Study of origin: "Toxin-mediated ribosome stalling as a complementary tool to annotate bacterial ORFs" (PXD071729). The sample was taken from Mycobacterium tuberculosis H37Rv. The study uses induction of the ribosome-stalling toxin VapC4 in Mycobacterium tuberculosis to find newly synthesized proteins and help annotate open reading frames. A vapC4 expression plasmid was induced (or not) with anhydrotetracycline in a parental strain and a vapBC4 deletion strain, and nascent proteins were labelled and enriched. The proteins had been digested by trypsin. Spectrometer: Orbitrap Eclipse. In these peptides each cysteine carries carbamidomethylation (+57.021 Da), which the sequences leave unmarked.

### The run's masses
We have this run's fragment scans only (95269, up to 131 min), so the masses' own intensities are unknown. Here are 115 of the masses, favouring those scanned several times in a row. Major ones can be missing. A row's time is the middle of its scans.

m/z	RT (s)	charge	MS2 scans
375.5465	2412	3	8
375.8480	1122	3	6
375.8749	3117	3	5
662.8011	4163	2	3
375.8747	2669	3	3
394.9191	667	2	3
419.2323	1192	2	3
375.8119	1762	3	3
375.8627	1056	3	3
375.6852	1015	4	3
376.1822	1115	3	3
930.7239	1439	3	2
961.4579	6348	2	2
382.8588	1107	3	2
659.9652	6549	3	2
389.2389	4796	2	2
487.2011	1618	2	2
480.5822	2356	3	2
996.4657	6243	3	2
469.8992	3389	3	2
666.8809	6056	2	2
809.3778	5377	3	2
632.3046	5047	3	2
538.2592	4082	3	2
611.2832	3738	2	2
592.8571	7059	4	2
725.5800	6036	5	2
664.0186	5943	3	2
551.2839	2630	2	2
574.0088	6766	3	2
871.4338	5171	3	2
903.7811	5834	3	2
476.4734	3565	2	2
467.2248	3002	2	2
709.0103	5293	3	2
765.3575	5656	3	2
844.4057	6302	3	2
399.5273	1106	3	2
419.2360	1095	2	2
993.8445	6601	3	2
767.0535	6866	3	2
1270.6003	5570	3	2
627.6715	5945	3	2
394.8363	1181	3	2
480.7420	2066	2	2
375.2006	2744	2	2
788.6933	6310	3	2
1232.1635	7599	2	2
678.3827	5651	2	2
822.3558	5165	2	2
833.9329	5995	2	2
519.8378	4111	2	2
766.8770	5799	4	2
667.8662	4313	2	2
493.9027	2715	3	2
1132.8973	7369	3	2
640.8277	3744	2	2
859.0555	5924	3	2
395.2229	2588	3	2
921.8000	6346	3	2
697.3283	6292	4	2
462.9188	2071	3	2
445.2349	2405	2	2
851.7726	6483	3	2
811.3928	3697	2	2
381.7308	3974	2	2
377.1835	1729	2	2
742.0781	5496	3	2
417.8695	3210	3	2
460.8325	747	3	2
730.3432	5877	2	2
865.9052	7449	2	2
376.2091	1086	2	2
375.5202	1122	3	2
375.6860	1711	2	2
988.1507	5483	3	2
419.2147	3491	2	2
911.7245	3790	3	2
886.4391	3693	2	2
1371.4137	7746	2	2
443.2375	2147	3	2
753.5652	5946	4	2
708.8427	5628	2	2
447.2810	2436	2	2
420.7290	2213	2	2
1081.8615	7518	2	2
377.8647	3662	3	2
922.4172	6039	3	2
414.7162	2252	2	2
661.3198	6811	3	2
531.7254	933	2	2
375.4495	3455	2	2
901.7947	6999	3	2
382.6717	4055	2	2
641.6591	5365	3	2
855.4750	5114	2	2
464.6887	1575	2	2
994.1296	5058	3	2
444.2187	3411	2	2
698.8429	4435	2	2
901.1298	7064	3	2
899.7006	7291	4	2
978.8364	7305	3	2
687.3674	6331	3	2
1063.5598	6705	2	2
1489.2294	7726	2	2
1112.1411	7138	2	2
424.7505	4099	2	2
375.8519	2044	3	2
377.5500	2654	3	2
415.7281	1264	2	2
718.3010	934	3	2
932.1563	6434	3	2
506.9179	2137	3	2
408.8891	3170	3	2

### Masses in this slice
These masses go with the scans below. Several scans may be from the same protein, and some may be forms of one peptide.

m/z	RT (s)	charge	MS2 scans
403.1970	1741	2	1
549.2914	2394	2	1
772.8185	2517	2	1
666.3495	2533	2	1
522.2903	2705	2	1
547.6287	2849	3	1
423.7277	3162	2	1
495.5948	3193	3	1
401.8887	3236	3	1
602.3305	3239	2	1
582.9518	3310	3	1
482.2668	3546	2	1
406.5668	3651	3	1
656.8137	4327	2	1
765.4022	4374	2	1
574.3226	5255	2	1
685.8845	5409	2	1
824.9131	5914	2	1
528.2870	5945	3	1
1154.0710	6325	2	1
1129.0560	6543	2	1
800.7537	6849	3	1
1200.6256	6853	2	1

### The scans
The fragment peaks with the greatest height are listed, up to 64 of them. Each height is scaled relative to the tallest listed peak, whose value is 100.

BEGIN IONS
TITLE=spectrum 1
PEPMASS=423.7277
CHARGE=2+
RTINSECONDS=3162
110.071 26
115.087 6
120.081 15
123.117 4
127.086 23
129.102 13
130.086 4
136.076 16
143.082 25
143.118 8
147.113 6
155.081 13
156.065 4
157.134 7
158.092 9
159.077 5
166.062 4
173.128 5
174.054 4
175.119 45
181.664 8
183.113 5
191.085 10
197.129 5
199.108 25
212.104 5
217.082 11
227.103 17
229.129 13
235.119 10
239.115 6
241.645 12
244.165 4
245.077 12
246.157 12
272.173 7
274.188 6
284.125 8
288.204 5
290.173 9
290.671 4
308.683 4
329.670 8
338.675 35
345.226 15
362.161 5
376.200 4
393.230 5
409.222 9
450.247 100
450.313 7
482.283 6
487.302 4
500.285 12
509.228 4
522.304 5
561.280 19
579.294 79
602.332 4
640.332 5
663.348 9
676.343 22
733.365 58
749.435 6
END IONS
Candidates:
  LGPEGFAR (prob. 0.99)
Explained peaks:
  120.081 immonium F
  127.086 internal GP-CO
  143.118 a2
  155.081 internal GP
  158.092 y1-NH3
  175.119 y1
  199.108 internal PE-CO
  227.103 internal PE
  229.129 y2-NH3
  246.157 y2
  284.125 internal GPE
  329.670 y6-H2O++
  338.675 y6++
  376.200 y3-NH3
  393.230 y3
  450.247 y4
  561.280 y5-H2O
  579.294 y5
  676.343 y6
  733.365 y7

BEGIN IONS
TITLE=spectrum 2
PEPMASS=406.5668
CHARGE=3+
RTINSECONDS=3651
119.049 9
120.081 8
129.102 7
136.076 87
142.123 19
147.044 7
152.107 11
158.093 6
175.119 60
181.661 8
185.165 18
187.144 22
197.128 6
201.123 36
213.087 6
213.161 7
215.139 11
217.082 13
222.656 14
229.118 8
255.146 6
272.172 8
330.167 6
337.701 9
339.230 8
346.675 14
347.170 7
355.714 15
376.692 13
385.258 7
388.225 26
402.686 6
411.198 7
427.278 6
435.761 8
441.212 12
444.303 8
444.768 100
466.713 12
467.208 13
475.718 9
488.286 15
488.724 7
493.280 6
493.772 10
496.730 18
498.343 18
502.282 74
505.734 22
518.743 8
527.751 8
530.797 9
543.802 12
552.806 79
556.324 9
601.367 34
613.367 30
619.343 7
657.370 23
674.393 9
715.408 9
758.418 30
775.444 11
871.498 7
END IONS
Candidates:
  LTDLTTELRR (prob. 0.99)
Explained peaks:
  158.093 y1-NH3
  175.119 y1
  187.144 a2
  197.128 b2-H2O
  201.123 internal DL-CO
  215.139 b2
  217.082 internal TD
  222.656 y3++
  229.118 internal DL
  330.167 b3
  337.701 y5++
  388.225 y6++
  427.278 y3-NH3
  435.761 y7-H2O++
  444.303 y3
  444.768 y7++
  493.280 y8-H2O++
  493.772 y8-NH3++
  502.282 y8++
  543.802 y9-H2O++
  552.806 y9++
  556.324 y4-NH3
  657.370 y5-NH3
  674.393 y5
  758.418 y6-NH3
  775.444 y6
  871.498 y7-NH3

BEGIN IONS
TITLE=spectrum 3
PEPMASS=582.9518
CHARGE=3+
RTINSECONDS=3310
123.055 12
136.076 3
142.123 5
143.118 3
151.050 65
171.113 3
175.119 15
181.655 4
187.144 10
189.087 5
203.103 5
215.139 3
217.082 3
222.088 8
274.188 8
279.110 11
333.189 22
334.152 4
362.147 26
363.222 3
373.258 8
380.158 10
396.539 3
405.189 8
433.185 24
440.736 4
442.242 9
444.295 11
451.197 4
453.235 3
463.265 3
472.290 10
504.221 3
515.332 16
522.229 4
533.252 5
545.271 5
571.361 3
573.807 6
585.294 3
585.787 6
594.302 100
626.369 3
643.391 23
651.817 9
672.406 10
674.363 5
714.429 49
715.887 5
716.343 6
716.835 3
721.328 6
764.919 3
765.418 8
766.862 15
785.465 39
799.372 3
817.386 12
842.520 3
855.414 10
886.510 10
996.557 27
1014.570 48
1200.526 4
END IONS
Candidates:
  ITTEDPANGFRPDTGR (prob. 0.99)
Explained peaks:
  175.119 y1
  187.144 a2
  215.139 b2
  333.189 y3
  453.235 y8++
  545.271 y5
  585.294 y11-H2O++
  585.787 y11-NH3++
  594.302 y11++
  651.817 y12++
  716.343 y13++
  766.862 y14++
  817.386 y15++

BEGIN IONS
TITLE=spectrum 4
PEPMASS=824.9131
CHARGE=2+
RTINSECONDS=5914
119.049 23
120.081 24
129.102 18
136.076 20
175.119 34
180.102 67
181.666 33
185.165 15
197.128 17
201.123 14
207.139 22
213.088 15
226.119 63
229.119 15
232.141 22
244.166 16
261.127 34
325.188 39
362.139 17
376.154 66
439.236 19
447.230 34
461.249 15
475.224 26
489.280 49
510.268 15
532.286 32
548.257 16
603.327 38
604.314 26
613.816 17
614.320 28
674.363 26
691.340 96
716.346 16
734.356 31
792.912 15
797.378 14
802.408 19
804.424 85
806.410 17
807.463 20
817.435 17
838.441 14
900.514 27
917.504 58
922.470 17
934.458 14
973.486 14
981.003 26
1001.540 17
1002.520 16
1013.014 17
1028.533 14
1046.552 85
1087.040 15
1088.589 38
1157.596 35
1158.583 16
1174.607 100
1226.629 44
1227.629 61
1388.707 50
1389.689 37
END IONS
Candidates:
  LM(ox)DVQELLSDSGIGR (prob. 0.99)
Explained peaks:
  175.119 y1
  197.128 b2-CH4SO
  232.141 y2
  261.127 b2
  362.139 internal M(ox)DV
  376.154 b3
  447.230 a4
  475.224 b4
  489.280 y5
  691.340 y7
  792.912 parent-CH4SO++
  804.424 y8
  917.504 y9
  1028.533 y10-H2O
  1046.552 y10
  1174.607 y11
  1388.707 y13
Probable co-eluting peptide: VLQTVALPQVNAVPQQGHSVPPVMQAAAAASGR (4+, m/z 823.95): y5 461.249, y6 532.286, y7 603.327, y8 674.363, y13 1226.629

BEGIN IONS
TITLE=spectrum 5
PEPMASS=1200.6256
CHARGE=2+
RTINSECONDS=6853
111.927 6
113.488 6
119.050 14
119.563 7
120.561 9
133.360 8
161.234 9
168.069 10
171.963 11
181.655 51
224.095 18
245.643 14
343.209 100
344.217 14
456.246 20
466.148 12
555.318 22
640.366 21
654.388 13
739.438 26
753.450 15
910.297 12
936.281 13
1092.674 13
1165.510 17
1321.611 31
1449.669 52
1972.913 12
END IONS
Candidates:
  VVGDLALALVGAGVSADEFASDPAR (prob. 0.90)
Explained peaks:
  343.209 y3
  555.318 b6
  739.438 b8
  1165.510 y11
  1321.611 y13
  1449.669 y15

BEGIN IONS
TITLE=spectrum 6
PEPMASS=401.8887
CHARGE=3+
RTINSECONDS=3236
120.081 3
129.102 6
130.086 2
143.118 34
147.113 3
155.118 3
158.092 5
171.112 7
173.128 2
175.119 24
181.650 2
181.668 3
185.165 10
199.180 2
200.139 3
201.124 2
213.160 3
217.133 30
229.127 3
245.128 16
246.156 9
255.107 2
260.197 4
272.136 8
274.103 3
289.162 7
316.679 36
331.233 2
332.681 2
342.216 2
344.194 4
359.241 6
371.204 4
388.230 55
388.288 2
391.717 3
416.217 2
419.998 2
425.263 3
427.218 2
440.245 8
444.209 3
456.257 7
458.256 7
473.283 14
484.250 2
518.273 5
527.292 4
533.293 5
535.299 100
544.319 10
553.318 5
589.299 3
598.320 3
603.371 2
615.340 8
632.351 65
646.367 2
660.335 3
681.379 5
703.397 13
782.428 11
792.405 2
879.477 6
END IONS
Candidates:
  KLDTMAANLAR (prob. 0.99)
Explained peaks:
  158.092 y1-NH3
  175.119 y1
  229.127 y2-NH3
  246.156 y2
  342.216 y3-NH3
  359.241 y3
  440.245 b4-H2O
  456.257 y4-NH3
  458.256 b4
  473.283 y4
  527.292 y5-NH3
  544.319 y5
  589.299 b5
  660.335 b6
Probable co-eluting peptide: VLIPTQQHIR (3+, m/z 402.24): b2 213.160, y3 425.263, y4 553.318, y5 681.379, y6 782.428, y7 879.477

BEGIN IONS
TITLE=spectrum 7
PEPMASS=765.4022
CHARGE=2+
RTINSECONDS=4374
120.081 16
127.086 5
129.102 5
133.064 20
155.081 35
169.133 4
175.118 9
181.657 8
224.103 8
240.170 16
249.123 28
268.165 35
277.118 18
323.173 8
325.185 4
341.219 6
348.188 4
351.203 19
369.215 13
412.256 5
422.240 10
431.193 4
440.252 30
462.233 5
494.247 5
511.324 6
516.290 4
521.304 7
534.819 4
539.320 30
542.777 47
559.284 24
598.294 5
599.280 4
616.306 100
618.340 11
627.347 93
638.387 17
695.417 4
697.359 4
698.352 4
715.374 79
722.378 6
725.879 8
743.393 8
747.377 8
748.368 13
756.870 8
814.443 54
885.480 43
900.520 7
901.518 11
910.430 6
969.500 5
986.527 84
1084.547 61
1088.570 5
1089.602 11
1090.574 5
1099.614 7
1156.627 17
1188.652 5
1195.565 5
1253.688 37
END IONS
Candidates:
  FEPGITAVVGPNGSGK (prob. 0.99)
Explained peaks:
  120.081 immonium F
  127.086 internal PG-CO
  129.102 y1-H2O
  155.081 internal PG
  249.123 a2
  268.165 internal PGI
  277.118 b2
  348.188 y4
  369.215 internal PGIT
  431.193 b4
  440.252 internal PGITA
  462.233 y5
  539.320 internal PGITAV
  559.284 y6
  598.294 y7-H2O
  599.280 y7-NH3
  616.306 y7
  618.340 y14-H2O++
  627.347 y14++
  697.359 y8-H2O
  698.352 b7-H2O
  715.374 y8
  814.443 y9
  885.480 y10
  969.500 y11-NH3
  986.527 y11
  1099.614 y12
  1156.627 y13
  1253.688 y14

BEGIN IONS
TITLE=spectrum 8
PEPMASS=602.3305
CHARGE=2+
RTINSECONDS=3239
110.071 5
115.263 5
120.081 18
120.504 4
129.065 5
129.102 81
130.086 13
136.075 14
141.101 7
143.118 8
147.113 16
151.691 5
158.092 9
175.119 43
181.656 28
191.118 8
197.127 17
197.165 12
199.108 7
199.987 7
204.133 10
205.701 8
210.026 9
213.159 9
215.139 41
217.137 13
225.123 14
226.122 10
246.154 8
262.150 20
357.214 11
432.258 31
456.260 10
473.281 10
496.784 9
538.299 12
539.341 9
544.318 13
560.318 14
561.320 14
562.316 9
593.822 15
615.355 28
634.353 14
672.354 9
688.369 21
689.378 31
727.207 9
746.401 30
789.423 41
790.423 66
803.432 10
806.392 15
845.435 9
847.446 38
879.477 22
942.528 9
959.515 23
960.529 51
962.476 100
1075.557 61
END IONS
The same neutral mass as scan 6, in a different charge state and at about the same time. Shared peaks include scan 6's y1, y2, y4 and y5.
Candidates:
  KLDTMAANLAR (prob. 0.99)
Explained peaks:
  158.092 y1-NH3
  175.119 y1
  246.154 y2
  357.214 b3
  456.260 y4-NH3
  473.281 y4
  544.318 y5
  593.822 parent-NH3++
  615.355 y6
  746.401 y7
  845.435 b8
  847.446 y8
  962.476 y9
  1075.557 y10

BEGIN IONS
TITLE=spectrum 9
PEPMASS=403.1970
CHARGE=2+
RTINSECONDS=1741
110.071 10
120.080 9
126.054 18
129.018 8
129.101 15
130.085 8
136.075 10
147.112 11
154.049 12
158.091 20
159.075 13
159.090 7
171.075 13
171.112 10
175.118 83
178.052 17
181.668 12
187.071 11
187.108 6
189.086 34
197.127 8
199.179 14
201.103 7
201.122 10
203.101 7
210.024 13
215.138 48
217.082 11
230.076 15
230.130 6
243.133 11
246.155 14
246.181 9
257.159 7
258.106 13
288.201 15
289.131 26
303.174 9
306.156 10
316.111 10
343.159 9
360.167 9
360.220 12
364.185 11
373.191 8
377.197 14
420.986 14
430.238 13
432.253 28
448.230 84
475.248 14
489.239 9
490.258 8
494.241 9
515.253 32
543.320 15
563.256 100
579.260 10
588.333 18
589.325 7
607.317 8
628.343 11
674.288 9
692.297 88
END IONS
Candidates:
  IEDAAMR (prob. 0.99)
Explained peaks:
  158.091 y1-NH3
  159.075 internal DA-CO
  175.118 y1
  187.071 internal DA
  215.138 a2
  243.133 b2
  258.106 internal DAA
  289.131 y2-NH3
  306.156 y2
  316.111 internal EDA
  360.167 y3-NH3
  377.197 y3
  448.230 y4
  563.256 y5
  674.288 y6-H2O
  692.297 y6

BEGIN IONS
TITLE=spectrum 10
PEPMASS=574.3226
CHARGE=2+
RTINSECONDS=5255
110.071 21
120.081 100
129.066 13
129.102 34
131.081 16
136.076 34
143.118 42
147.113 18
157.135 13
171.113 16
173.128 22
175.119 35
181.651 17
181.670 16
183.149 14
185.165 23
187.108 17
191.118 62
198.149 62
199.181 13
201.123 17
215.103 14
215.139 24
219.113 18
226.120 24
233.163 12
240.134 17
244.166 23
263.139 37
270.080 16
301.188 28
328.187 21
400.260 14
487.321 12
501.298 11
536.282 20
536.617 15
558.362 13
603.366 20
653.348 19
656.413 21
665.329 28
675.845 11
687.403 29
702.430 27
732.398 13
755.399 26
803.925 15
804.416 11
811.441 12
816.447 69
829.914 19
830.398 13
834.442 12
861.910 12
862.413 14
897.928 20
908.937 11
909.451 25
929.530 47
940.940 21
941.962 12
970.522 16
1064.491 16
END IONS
Candidates:
  AFIEEAAGVLK (prob. 0.99)
Explained peaks:
  120.081 immonium F
  129.102 y1-H2O
  147.113 y1
  191.118 a2
  219.113 b2
  244.166 y5++
  487.321 y5
  558.362 y6
  687.403 y7
  816.447 y8
  929.530 y9

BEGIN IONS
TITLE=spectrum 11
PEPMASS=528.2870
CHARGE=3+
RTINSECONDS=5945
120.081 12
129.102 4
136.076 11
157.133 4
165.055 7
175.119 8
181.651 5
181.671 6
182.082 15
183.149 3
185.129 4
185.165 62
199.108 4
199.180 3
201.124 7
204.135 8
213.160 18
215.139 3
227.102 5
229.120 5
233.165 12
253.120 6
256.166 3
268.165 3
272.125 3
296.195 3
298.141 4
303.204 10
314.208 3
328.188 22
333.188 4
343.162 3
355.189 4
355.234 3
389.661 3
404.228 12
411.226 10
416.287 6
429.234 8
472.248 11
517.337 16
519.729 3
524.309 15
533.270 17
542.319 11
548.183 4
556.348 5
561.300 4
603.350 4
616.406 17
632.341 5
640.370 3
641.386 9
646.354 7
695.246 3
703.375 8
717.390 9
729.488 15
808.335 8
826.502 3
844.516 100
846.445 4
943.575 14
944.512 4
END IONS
Candidates:
  VGDIAALPEAIEAASR (prob. 0.90)
Explained peaks:
  129.102 a2
  175.119 y1
  272.125 b3
  333.188 y3
  404.228 y4
  472.248 y9++
  533.270 y5
  640.370 b7
  646.354 y6
  717.390 y7
Probable co-eluting peptide: LVDLVTLVGK (2+, m/z 528.84): y2 204.135, b2 213.160, y3 303.204, b3 328.188, y4 416.287, y5 517.337, y6 616.406, b6 641.386, y7 729.488, y8 844.516

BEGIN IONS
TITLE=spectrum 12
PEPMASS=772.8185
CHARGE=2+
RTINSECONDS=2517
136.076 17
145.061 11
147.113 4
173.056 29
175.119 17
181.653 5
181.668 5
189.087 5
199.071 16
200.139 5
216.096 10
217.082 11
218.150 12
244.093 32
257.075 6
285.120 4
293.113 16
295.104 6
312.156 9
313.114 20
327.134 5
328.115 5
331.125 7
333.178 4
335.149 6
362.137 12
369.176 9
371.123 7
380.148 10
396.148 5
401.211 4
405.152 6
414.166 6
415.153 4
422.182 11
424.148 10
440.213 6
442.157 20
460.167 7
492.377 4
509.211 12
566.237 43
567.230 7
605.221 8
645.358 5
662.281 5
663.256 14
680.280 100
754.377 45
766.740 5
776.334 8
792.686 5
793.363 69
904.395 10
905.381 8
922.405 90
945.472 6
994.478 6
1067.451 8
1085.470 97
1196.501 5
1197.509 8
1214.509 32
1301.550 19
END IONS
Candidates:
  DGASEYEINGSSCR (prob. 0.99)
Explained peaks:
  136.076 immonium Y
  145.061 a2
  173.056 b2
  175.119 y1
  189.087 internal SE-CO
  199.071 internal SE-H2O
  216.096 a3
  217.082 internal SE
  244.093 b3
  293.113 internal EY
  313.114 b4-H2O
  331.125 b4
  335.149 y2
  362.137 internal SEY-H2O
  380.148 internal SEY
  405.152 y3-NH3
  422.182 y3
  442.157 b5-H2O
  460.167 b5
  509.211 y4
  566.237 y5
  605.221 b6-H2O
  663.256 y6-NH3
  680.280 y6
  776.334 y7-NH3
  793.363 y7
  904.395 y8-H2O
  905.381 y8-NH3
  922.405 y8
  1067.451 y9-H2O
  1085.470 y9
  1196.501 y10-H2O
  1214.509 y10
  1301.550 y11

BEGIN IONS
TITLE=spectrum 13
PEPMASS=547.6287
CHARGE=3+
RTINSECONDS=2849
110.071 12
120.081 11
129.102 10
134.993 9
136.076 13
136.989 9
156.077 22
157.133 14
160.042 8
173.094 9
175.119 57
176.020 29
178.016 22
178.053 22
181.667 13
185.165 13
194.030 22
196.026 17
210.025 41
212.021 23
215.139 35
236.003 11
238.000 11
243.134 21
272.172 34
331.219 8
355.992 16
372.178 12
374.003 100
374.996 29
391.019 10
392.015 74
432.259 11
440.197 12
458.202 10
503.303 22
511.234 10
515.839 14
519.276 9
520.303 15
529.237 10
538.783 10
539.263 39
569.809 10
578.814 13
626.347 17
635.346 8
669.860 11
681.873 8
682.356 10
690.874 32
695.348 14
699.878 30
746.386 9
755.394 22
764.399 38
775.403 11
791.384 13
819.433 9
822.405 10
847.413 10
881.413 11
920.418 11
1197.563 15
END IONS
Candidates:
  LEEILQSRPEDRR (prob. 0.99)
Explained peaks:
  175.119 y1
  215.139 a2
  243.134 b2
  331.219 y2
  372.178 b3
  569.809 y9-H2O++
  578.814 y9++
  626.347 y10-H2O++
  690.874 y11-H2O++
  699.878 y11++
  755.394 y12-H2O++
  764.399 y12++

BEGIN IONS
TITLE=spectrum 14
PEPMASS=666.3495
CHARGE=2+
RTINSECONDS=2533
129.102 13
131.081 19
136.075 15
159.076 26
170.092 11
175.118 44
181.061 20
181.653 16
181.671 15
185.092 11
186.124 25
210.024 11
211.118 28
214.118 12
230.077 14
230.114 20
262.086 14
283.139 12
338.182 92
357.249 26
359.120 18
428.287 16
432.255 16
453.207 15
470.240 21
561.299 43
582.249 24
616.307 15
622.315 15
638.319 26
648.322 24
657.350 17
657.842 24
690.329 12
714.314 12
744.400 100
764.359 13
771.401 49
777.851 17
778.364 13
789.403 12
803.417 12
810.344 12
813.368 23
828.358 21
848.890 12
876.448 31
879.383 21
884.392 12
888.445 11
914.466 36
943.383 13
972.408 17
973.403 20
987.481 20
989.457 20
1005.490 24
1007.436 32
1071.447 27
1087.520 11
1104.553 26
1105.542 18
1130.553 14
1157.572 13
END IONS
Candidates:
  ARVESIDESVAR (prob. 0.99)
Explained peaks:
  175.118 y1
  211.118 b2-NH3
  432.255 y4
  561.299 y5
  622.315 y11-NH3++
  657.350 parent-H2O++
  657.842 parent-NH3++
  771.401 b7
  789.403 y7
  876.448 y8
  987.481 b9
  1005.490 y9
  1087.520 y10-NH3
  1104.553 y10
  1157.572 b11
Probable co-eluting peptide: NM(ox)QDM(ox)VEDYR (2+, m/z 666.76): b2 262.086, y2 338.182, y3 453.207, y4 582.249, y6 828.358, y7 943.383, y8 1071.447

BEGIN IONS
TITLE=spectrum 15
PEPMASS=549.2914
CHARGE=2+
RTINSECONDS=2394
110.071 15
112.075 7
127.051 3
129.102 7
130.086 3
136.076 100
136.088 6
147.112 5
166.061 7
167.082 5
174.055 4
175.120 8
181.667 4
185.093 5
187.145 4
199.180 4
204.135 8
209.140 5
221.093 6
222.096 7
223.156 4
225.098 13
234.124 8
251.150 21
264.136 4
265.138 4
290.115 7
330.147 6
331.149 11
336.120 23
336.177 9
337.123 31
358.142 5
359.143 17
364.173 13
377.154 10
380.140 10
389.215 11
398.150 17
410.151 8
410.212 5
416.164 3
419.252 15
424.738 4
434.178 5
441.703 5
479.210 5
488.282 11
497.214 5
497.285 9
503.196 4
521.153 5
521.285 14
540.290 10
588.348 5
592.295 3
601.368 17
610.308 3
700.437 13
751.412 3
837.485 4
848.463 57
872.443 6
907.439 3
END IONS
Candidates:
  EMHVIVGQGK (prob. 0.99)
Explained peaks:
  110.071 immonium H
  129.102 y1-H2O
  130.086 y1-NH3
  147.112 y1
  204.135 y2
  380.140 b3-H2O
  389.215 y4
  398.150 b3
  419.252 y8++
  479.210 b4-H2O
  488.282 y5
  497.214 b4
  540.290 parent-H2O++
  592.295 b5-H2O
  601.368 y6
  610.308 b5
  700.437 y7
  837.485 y8

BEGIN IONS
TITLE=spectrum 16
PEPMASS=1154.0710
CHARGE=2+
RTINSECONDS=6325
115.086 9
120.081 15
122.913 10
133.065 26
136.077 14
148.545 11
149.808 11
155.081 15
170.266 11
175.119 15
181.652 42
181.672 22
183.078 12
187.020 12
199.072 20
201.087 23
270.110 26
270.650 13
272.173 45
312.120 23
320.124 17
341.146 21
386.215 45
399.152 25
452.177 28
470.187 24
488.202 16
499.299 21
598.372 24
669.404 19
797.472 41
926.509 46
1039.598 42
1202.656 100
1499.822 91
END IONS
Candidates:
  EAESAFGDPTVYLEQAVINPR as its M+1 isotope (prob. 0.99)
Explained peaks:
  120.081 immonium F
  136.077 immonium Y
  175.119 y1
  183.078 b2-H2O
  201.087 b2
  270.110 internal GDP
  272.173 y2
  312.120 b3-H2O
  320.124 internal FGD
  386.215 y3
  399.152 b4-H2O
  470.187 b5-H2O
  488.202 b5
  499.299 y4
  598.372 y5
  669.404 y6
  797.472 y7
  926.509 y8
  1039.598 y9
  1202.656 y10
  1499.822 y13

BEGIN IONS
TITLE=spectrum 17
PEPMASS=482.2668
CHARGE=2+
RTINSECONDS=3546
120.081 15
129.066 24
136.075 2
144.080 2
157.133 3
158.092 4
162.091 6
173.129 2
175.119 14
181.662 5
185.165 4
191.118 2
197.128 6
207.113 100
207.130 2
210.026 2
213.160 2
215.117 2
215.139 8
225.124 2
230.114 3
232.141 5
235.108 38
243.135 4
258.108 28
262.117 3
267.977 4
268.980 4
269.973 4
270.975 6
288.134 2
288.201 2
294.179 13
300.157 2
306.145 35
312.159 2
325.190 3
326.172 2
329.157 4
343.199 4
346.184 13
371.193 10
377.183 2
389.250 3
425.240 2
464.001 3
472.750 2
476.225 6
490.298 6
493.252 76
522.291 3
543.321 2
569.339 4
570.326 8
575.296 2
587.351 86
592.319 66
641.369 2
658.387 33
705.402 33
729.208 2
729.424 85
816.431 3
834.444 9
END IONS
Candidates:
  SFAAPTTLR (prob. 0.99)
Explained peaks:
  120.081 immonium F
  158.092 y1-NH3
  175.119 y1
  197.128 internal TL-H2O
  207.113 a2
  215.139 internal TL
  235.108 b2
  288.134 b3-H2O
  288.201 y2
  294.179 y5++
  300.157 internal PTT
  306.145 b3
  377.183 b4
  389.250 y3
  490.298 y4
  569.339 y5-H2O
  570.326 y5-NH3
  587.351 y5
  658.387 y6
  729.424 y7
Probable co-eluting peptide: GAELVFNGR (2+, m/z 481.76): b2 129.066, y2 232.141, b3 258.108, y3 346.184, b4 371.193, y4 493.252, y5 592.319, y6 705.402, y7 834.444

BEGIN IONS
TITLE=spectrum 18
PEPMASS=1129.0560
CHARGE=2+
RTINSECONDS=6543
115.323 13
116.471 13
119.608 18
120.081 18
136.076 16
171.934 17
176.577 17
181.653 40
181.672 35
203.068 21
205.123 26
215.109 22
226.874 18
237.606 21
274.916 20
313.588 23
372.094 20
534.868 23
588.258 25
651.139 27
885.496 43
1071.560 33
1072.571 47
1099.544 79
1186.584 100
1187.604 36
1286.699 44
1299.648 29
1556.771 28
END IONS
Candidates:
  LDGSTNLGAEISPYFDSMLVK (prob. 0.90)
Explained peaks:
  120.081 immonium F
  136.076 immonium Y
  588.258 b6
  1099.544 y9
  1186.584 y10
  1299.648 y11
  1556.771 y14

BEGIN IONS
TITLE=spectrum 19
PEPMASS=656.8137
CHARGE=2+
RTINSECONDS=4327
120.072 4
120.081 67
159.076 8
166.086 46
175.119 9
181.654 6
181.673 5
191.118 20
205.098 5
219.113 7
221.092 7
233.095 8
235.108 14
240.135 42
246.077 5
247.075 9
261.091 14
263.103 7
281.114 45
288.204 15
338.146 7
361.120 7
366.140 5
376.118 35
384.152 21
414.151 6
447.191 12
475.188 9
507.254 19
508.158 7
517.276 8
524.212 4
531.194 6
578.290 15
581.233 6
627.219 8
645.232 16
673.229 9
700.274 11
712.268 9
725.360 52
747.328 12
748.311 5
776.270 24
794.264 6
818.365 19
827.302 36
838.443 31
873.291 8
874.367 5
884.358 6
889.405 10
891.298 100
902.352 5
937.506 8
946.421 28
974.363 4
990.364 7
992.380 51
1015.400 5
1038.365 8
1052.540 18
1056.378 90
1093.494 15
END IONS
Candidates:
  MEDVIFAGTSSR (prob. 0.99)
Explained peaks:
  120.081 immonium F
  175.119 y1
  233.095 a2
  261.091 b2
  376.118 b3
  447.191 a4
  475.188 b4
  507.254 y5
  578.290 y6
  725.360 y7
  838.443 y8
  937.506 y9
  1052.540 y10
Probable co-eluting peptide: AFFGAADDNDLR (2+, m/z 656.30): b2 219.113, y2 288.204, y4 517.276, y6 747.328, y7 818.365, y8 889.405, y9 946.421, y10 1093.494

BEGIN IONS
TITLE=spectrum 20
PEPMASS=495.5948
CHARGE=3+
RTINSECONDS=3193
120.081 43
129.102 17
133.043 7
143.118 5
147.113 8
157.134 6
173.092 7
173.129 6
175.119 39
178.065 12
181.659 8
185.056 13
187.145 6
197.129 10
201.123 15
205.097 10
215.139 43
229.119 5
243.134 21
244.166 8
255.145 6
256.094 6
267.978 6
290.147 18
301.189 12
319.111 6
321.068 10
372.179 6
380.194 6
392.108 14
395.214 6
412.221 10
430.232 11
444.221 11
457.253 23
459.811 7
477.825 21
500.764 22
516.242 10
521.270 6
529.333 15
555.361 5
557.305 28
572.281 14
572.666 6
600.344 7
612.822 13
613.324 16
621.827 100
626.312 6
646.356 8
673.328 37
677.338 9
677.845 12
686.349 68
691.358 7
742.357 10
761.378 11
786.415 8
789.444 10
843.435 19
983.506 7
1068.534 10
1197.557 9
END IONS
Against scan 13, this peptide measures about 156.10 Da lighter. The peaks in common include scan 13's b2, b3 and y1. Moved by the same mass, divided by the ion's charge: scan 13's y9++ to 500.764 (y8++ here), y11++ to 621.827 (y10++ here), y12++ to 686.349 (y11++ here).
Candidates:
  LEEILQSRPEDR (prob. 0.99)
Explained peaks:
  175.119 y1
  215.139 a2
  243.134 b2
  290.147 y2
  372.179 b3
  380.194 y6++
  444.221 y7++
  500.764 y8++
  516.242 y4
  557.305 y9++
  612.822 y10-H2O++
  613.324 y10-H2O++ isotope
  621.827 y10++
  677.338 y11-H2O++
  677.845 y11-H2O++ isotope
  686.349 y11++
  742.357 y6-NH3
Probable co-eluting peptide: FGLTDGQPR (2+, m/z 495.75): b2 205.097, y4 457.253, y5 572.281, y6 673.328, y7 786.415, y8 843.435

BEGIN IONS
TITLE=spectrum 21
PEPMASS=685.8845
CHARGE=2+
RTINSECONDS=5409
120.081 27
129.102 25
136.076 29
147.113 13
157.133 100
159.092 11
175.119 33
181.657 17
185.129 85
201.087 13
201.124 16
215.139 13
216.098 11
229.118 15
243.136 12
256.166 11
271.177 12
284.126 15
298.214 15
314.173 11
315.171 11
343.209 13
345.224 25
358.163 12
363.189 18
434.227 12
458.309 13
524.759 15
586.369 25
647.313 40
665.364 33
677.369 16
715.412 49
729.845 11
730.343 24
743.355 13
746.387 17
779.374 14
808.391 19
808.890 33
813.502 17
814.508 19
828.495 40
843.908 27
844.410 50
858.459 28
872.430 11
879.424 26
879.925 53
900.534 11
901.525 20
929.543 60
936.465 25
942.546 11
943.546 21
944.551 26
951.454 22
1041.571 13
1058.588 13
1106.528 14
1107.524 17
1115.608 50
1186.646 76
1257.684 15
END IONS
Candidates:
  IAAGETLEQLGLR (prob. 0.99)
Explained peaks:
  157.133 a2
  175.119 y1
  185.129 b2
  215.139 internal TL
  243.136 internal LE
  256.166 b3
  271.177 y2-NH3
  345.224 y3
  458.309 y4
  586.369 y5
  677.369 parent-NH3++
  715.412 y6
  828.495 y7
  929.543 y8
  1058.588 y9
  1115.608 y10
  1186.646 y11
  1257.684 y12

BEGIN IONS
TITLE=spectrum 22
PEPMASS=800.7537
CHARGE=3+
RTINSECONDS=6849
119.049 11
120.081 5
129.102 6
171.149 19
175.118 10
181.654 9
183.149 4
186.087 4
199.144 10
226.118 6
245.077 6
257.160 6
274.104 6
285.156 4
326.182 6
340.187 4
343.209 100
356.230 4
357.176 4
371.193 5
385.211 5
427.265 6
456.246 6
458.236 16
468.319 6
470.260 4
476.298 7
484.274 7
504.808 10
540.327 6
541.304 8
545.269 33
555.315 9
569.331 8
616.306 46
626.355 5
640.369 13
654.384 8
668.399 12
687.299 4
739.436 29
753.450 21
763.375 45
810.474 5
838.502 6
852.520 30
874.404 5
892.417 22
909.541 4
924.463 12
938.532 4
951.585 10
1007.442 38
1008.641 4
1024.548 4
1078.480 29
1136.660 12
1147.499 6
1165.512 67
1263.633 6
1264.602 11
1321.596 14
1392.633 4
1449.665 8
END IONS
The same neutral mass as scan 5, in a different charge state and at about the same time. Shared peaks include scan 5's b6, b8, y3, y11, y13 and y15.
Candidates:
  VVGDLALALVGAGVSADEFASDPAR (prob. 0.99)
Explained peaks:
  120.081 immonium F
  171.149 a2
  175.118 y1
  186.087 internal GAG
  199.144 b2
  245.077 internal DE
  274.104 internal SAD
  285.156 internal VGAG
  326.182 y3-NH3
  343.209 y3
  357.176 internal GDLA
  371.193 b4
  385.211 internal VGDL
  458.236 y4
  484.274 b5
  545.269 y5
  555.315 b6
  616.306 y6
  668.399 b7
  739.436 b8
  763.375 y7
  852.520 b9
  874.404 y8-H2O
  892.417 y8
  951.585 b10
  1007.442 y9
  1078.480 y10
  1136.660 b13
  1147.499 y11-H2O
  1165.512 y11
  1321.596 y13
  1392.633 y14
  1449.665 y15

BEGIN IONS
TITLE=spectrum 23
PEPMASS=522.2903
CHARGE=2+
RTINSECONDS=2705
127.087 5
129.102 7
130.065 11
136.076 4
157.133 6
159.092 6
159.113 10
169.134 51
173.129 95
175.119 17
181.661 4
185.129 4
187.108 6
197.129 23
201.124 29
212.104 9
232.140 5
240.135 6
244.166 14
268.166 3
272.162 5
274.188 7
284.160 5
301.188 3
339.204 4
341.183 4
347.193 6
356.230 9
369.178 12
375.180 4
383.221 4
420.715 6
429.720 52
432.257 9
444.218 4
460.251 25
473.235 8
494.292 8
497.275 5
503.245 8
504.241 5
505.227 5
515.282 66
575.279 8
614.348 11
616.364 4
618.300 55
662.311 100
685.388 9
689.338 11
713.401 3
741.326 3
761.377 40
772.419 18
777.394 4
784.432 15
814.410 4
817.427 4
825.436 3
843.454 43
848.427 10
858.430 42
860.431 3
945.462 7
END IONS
Candidates:
  SIASAVPAAEK (prob. 0.99)
Explained peaks:
  129.102 y1-H2O
  173.129 a2
  201.124 b2
  240.135 internal PAA
  244.166 a3
  268.166 internal AVP
  272.162 b3
  339.204 internal AVPA
  341.183 b4-H2O
  347.193 y3
  369.178 internal PAAE
  497.275 y5-H2O
  515.282 y5
  614.348 y6
  685.388 y7
  772.419 y8
  843.454 y9
Probable co-eluting peptide: VSPVSDGLDR (2+, m/z 522.77): y1 175.119, b2 187.108, b3 284.160, y4 460.251, y5 575.279, y6 662.311, y7 761.377, y8 858.430, y9 945.462

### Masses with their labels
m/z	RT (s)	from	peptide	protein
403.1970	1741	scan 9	IEDAAMR	smc
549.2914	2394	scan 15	EMHVIVGQGK	smc
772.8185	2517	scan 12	DGASEYEINGSSCR	smc
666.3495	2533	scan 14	ARVESIDESVAR	smc
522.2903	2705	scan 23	SIASAVPAAEK	pca
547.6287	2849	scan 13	LEEILQSRPEDRR	smc
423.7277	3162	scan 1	LGPEGFAR	pca
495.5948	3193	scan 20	LEEILQSRPEDR	smc
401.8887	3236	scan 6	KLDTMAANLAR	smc
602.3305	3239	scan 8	KLDTMAANLAR	smc
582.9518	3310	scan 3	ITTEDPANGFRPDTGR	pca
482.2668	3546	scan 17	SFAAPTTLR	smc
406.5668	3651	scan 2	LTDLTTELRR	smc
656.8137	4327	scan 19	MEDVIFAGTSSR	smc
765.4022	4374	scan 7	FEPGITAVVGPNGSGK	smc
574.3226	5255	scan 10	AFIEEAAGVLK	smc
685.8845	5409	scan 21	IAAGETLEQLGLR	pca
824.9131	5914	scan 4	LM(ox)DVQELLSDSGIGR	smc
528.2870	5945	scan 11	VGDIAALPEAIEAASR	pca
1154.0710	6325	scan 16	EAESAFGDPTVYLEQAVINPR as its M+1 isotope	pca
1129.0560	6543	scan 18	LDGSTNLGAEISPYFDSMLVK	pca
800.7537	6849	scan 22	VVGDLALALVGAGVSADEFASDPAR	pca
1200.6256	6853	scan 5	VVGDLALALVGAGVSADEFASDPAR	pca

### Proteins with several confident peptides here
- Scans 1, 3, 5, 11, 16, 18, 21, 22 and 23: 8 peptides of Pyruvate carboxylase (pca, I6YEU0). These scans cover residues 171-207, 315-327, 342-357, 371-391, 509-516, 872-896 and 1043-1053 of its 1127 residues.
- Scans 2, 4, 6, 7, 8, 9, 10, 12, 13, 14, 15, 17, 19 and 20: 13 peptides of Chromosome partition protein Smc (smc, P9WGF3). These scans cover residues 13-37, 61-72, 107-169, 180-200, 404-415 and 420-426 of its 1205 residues.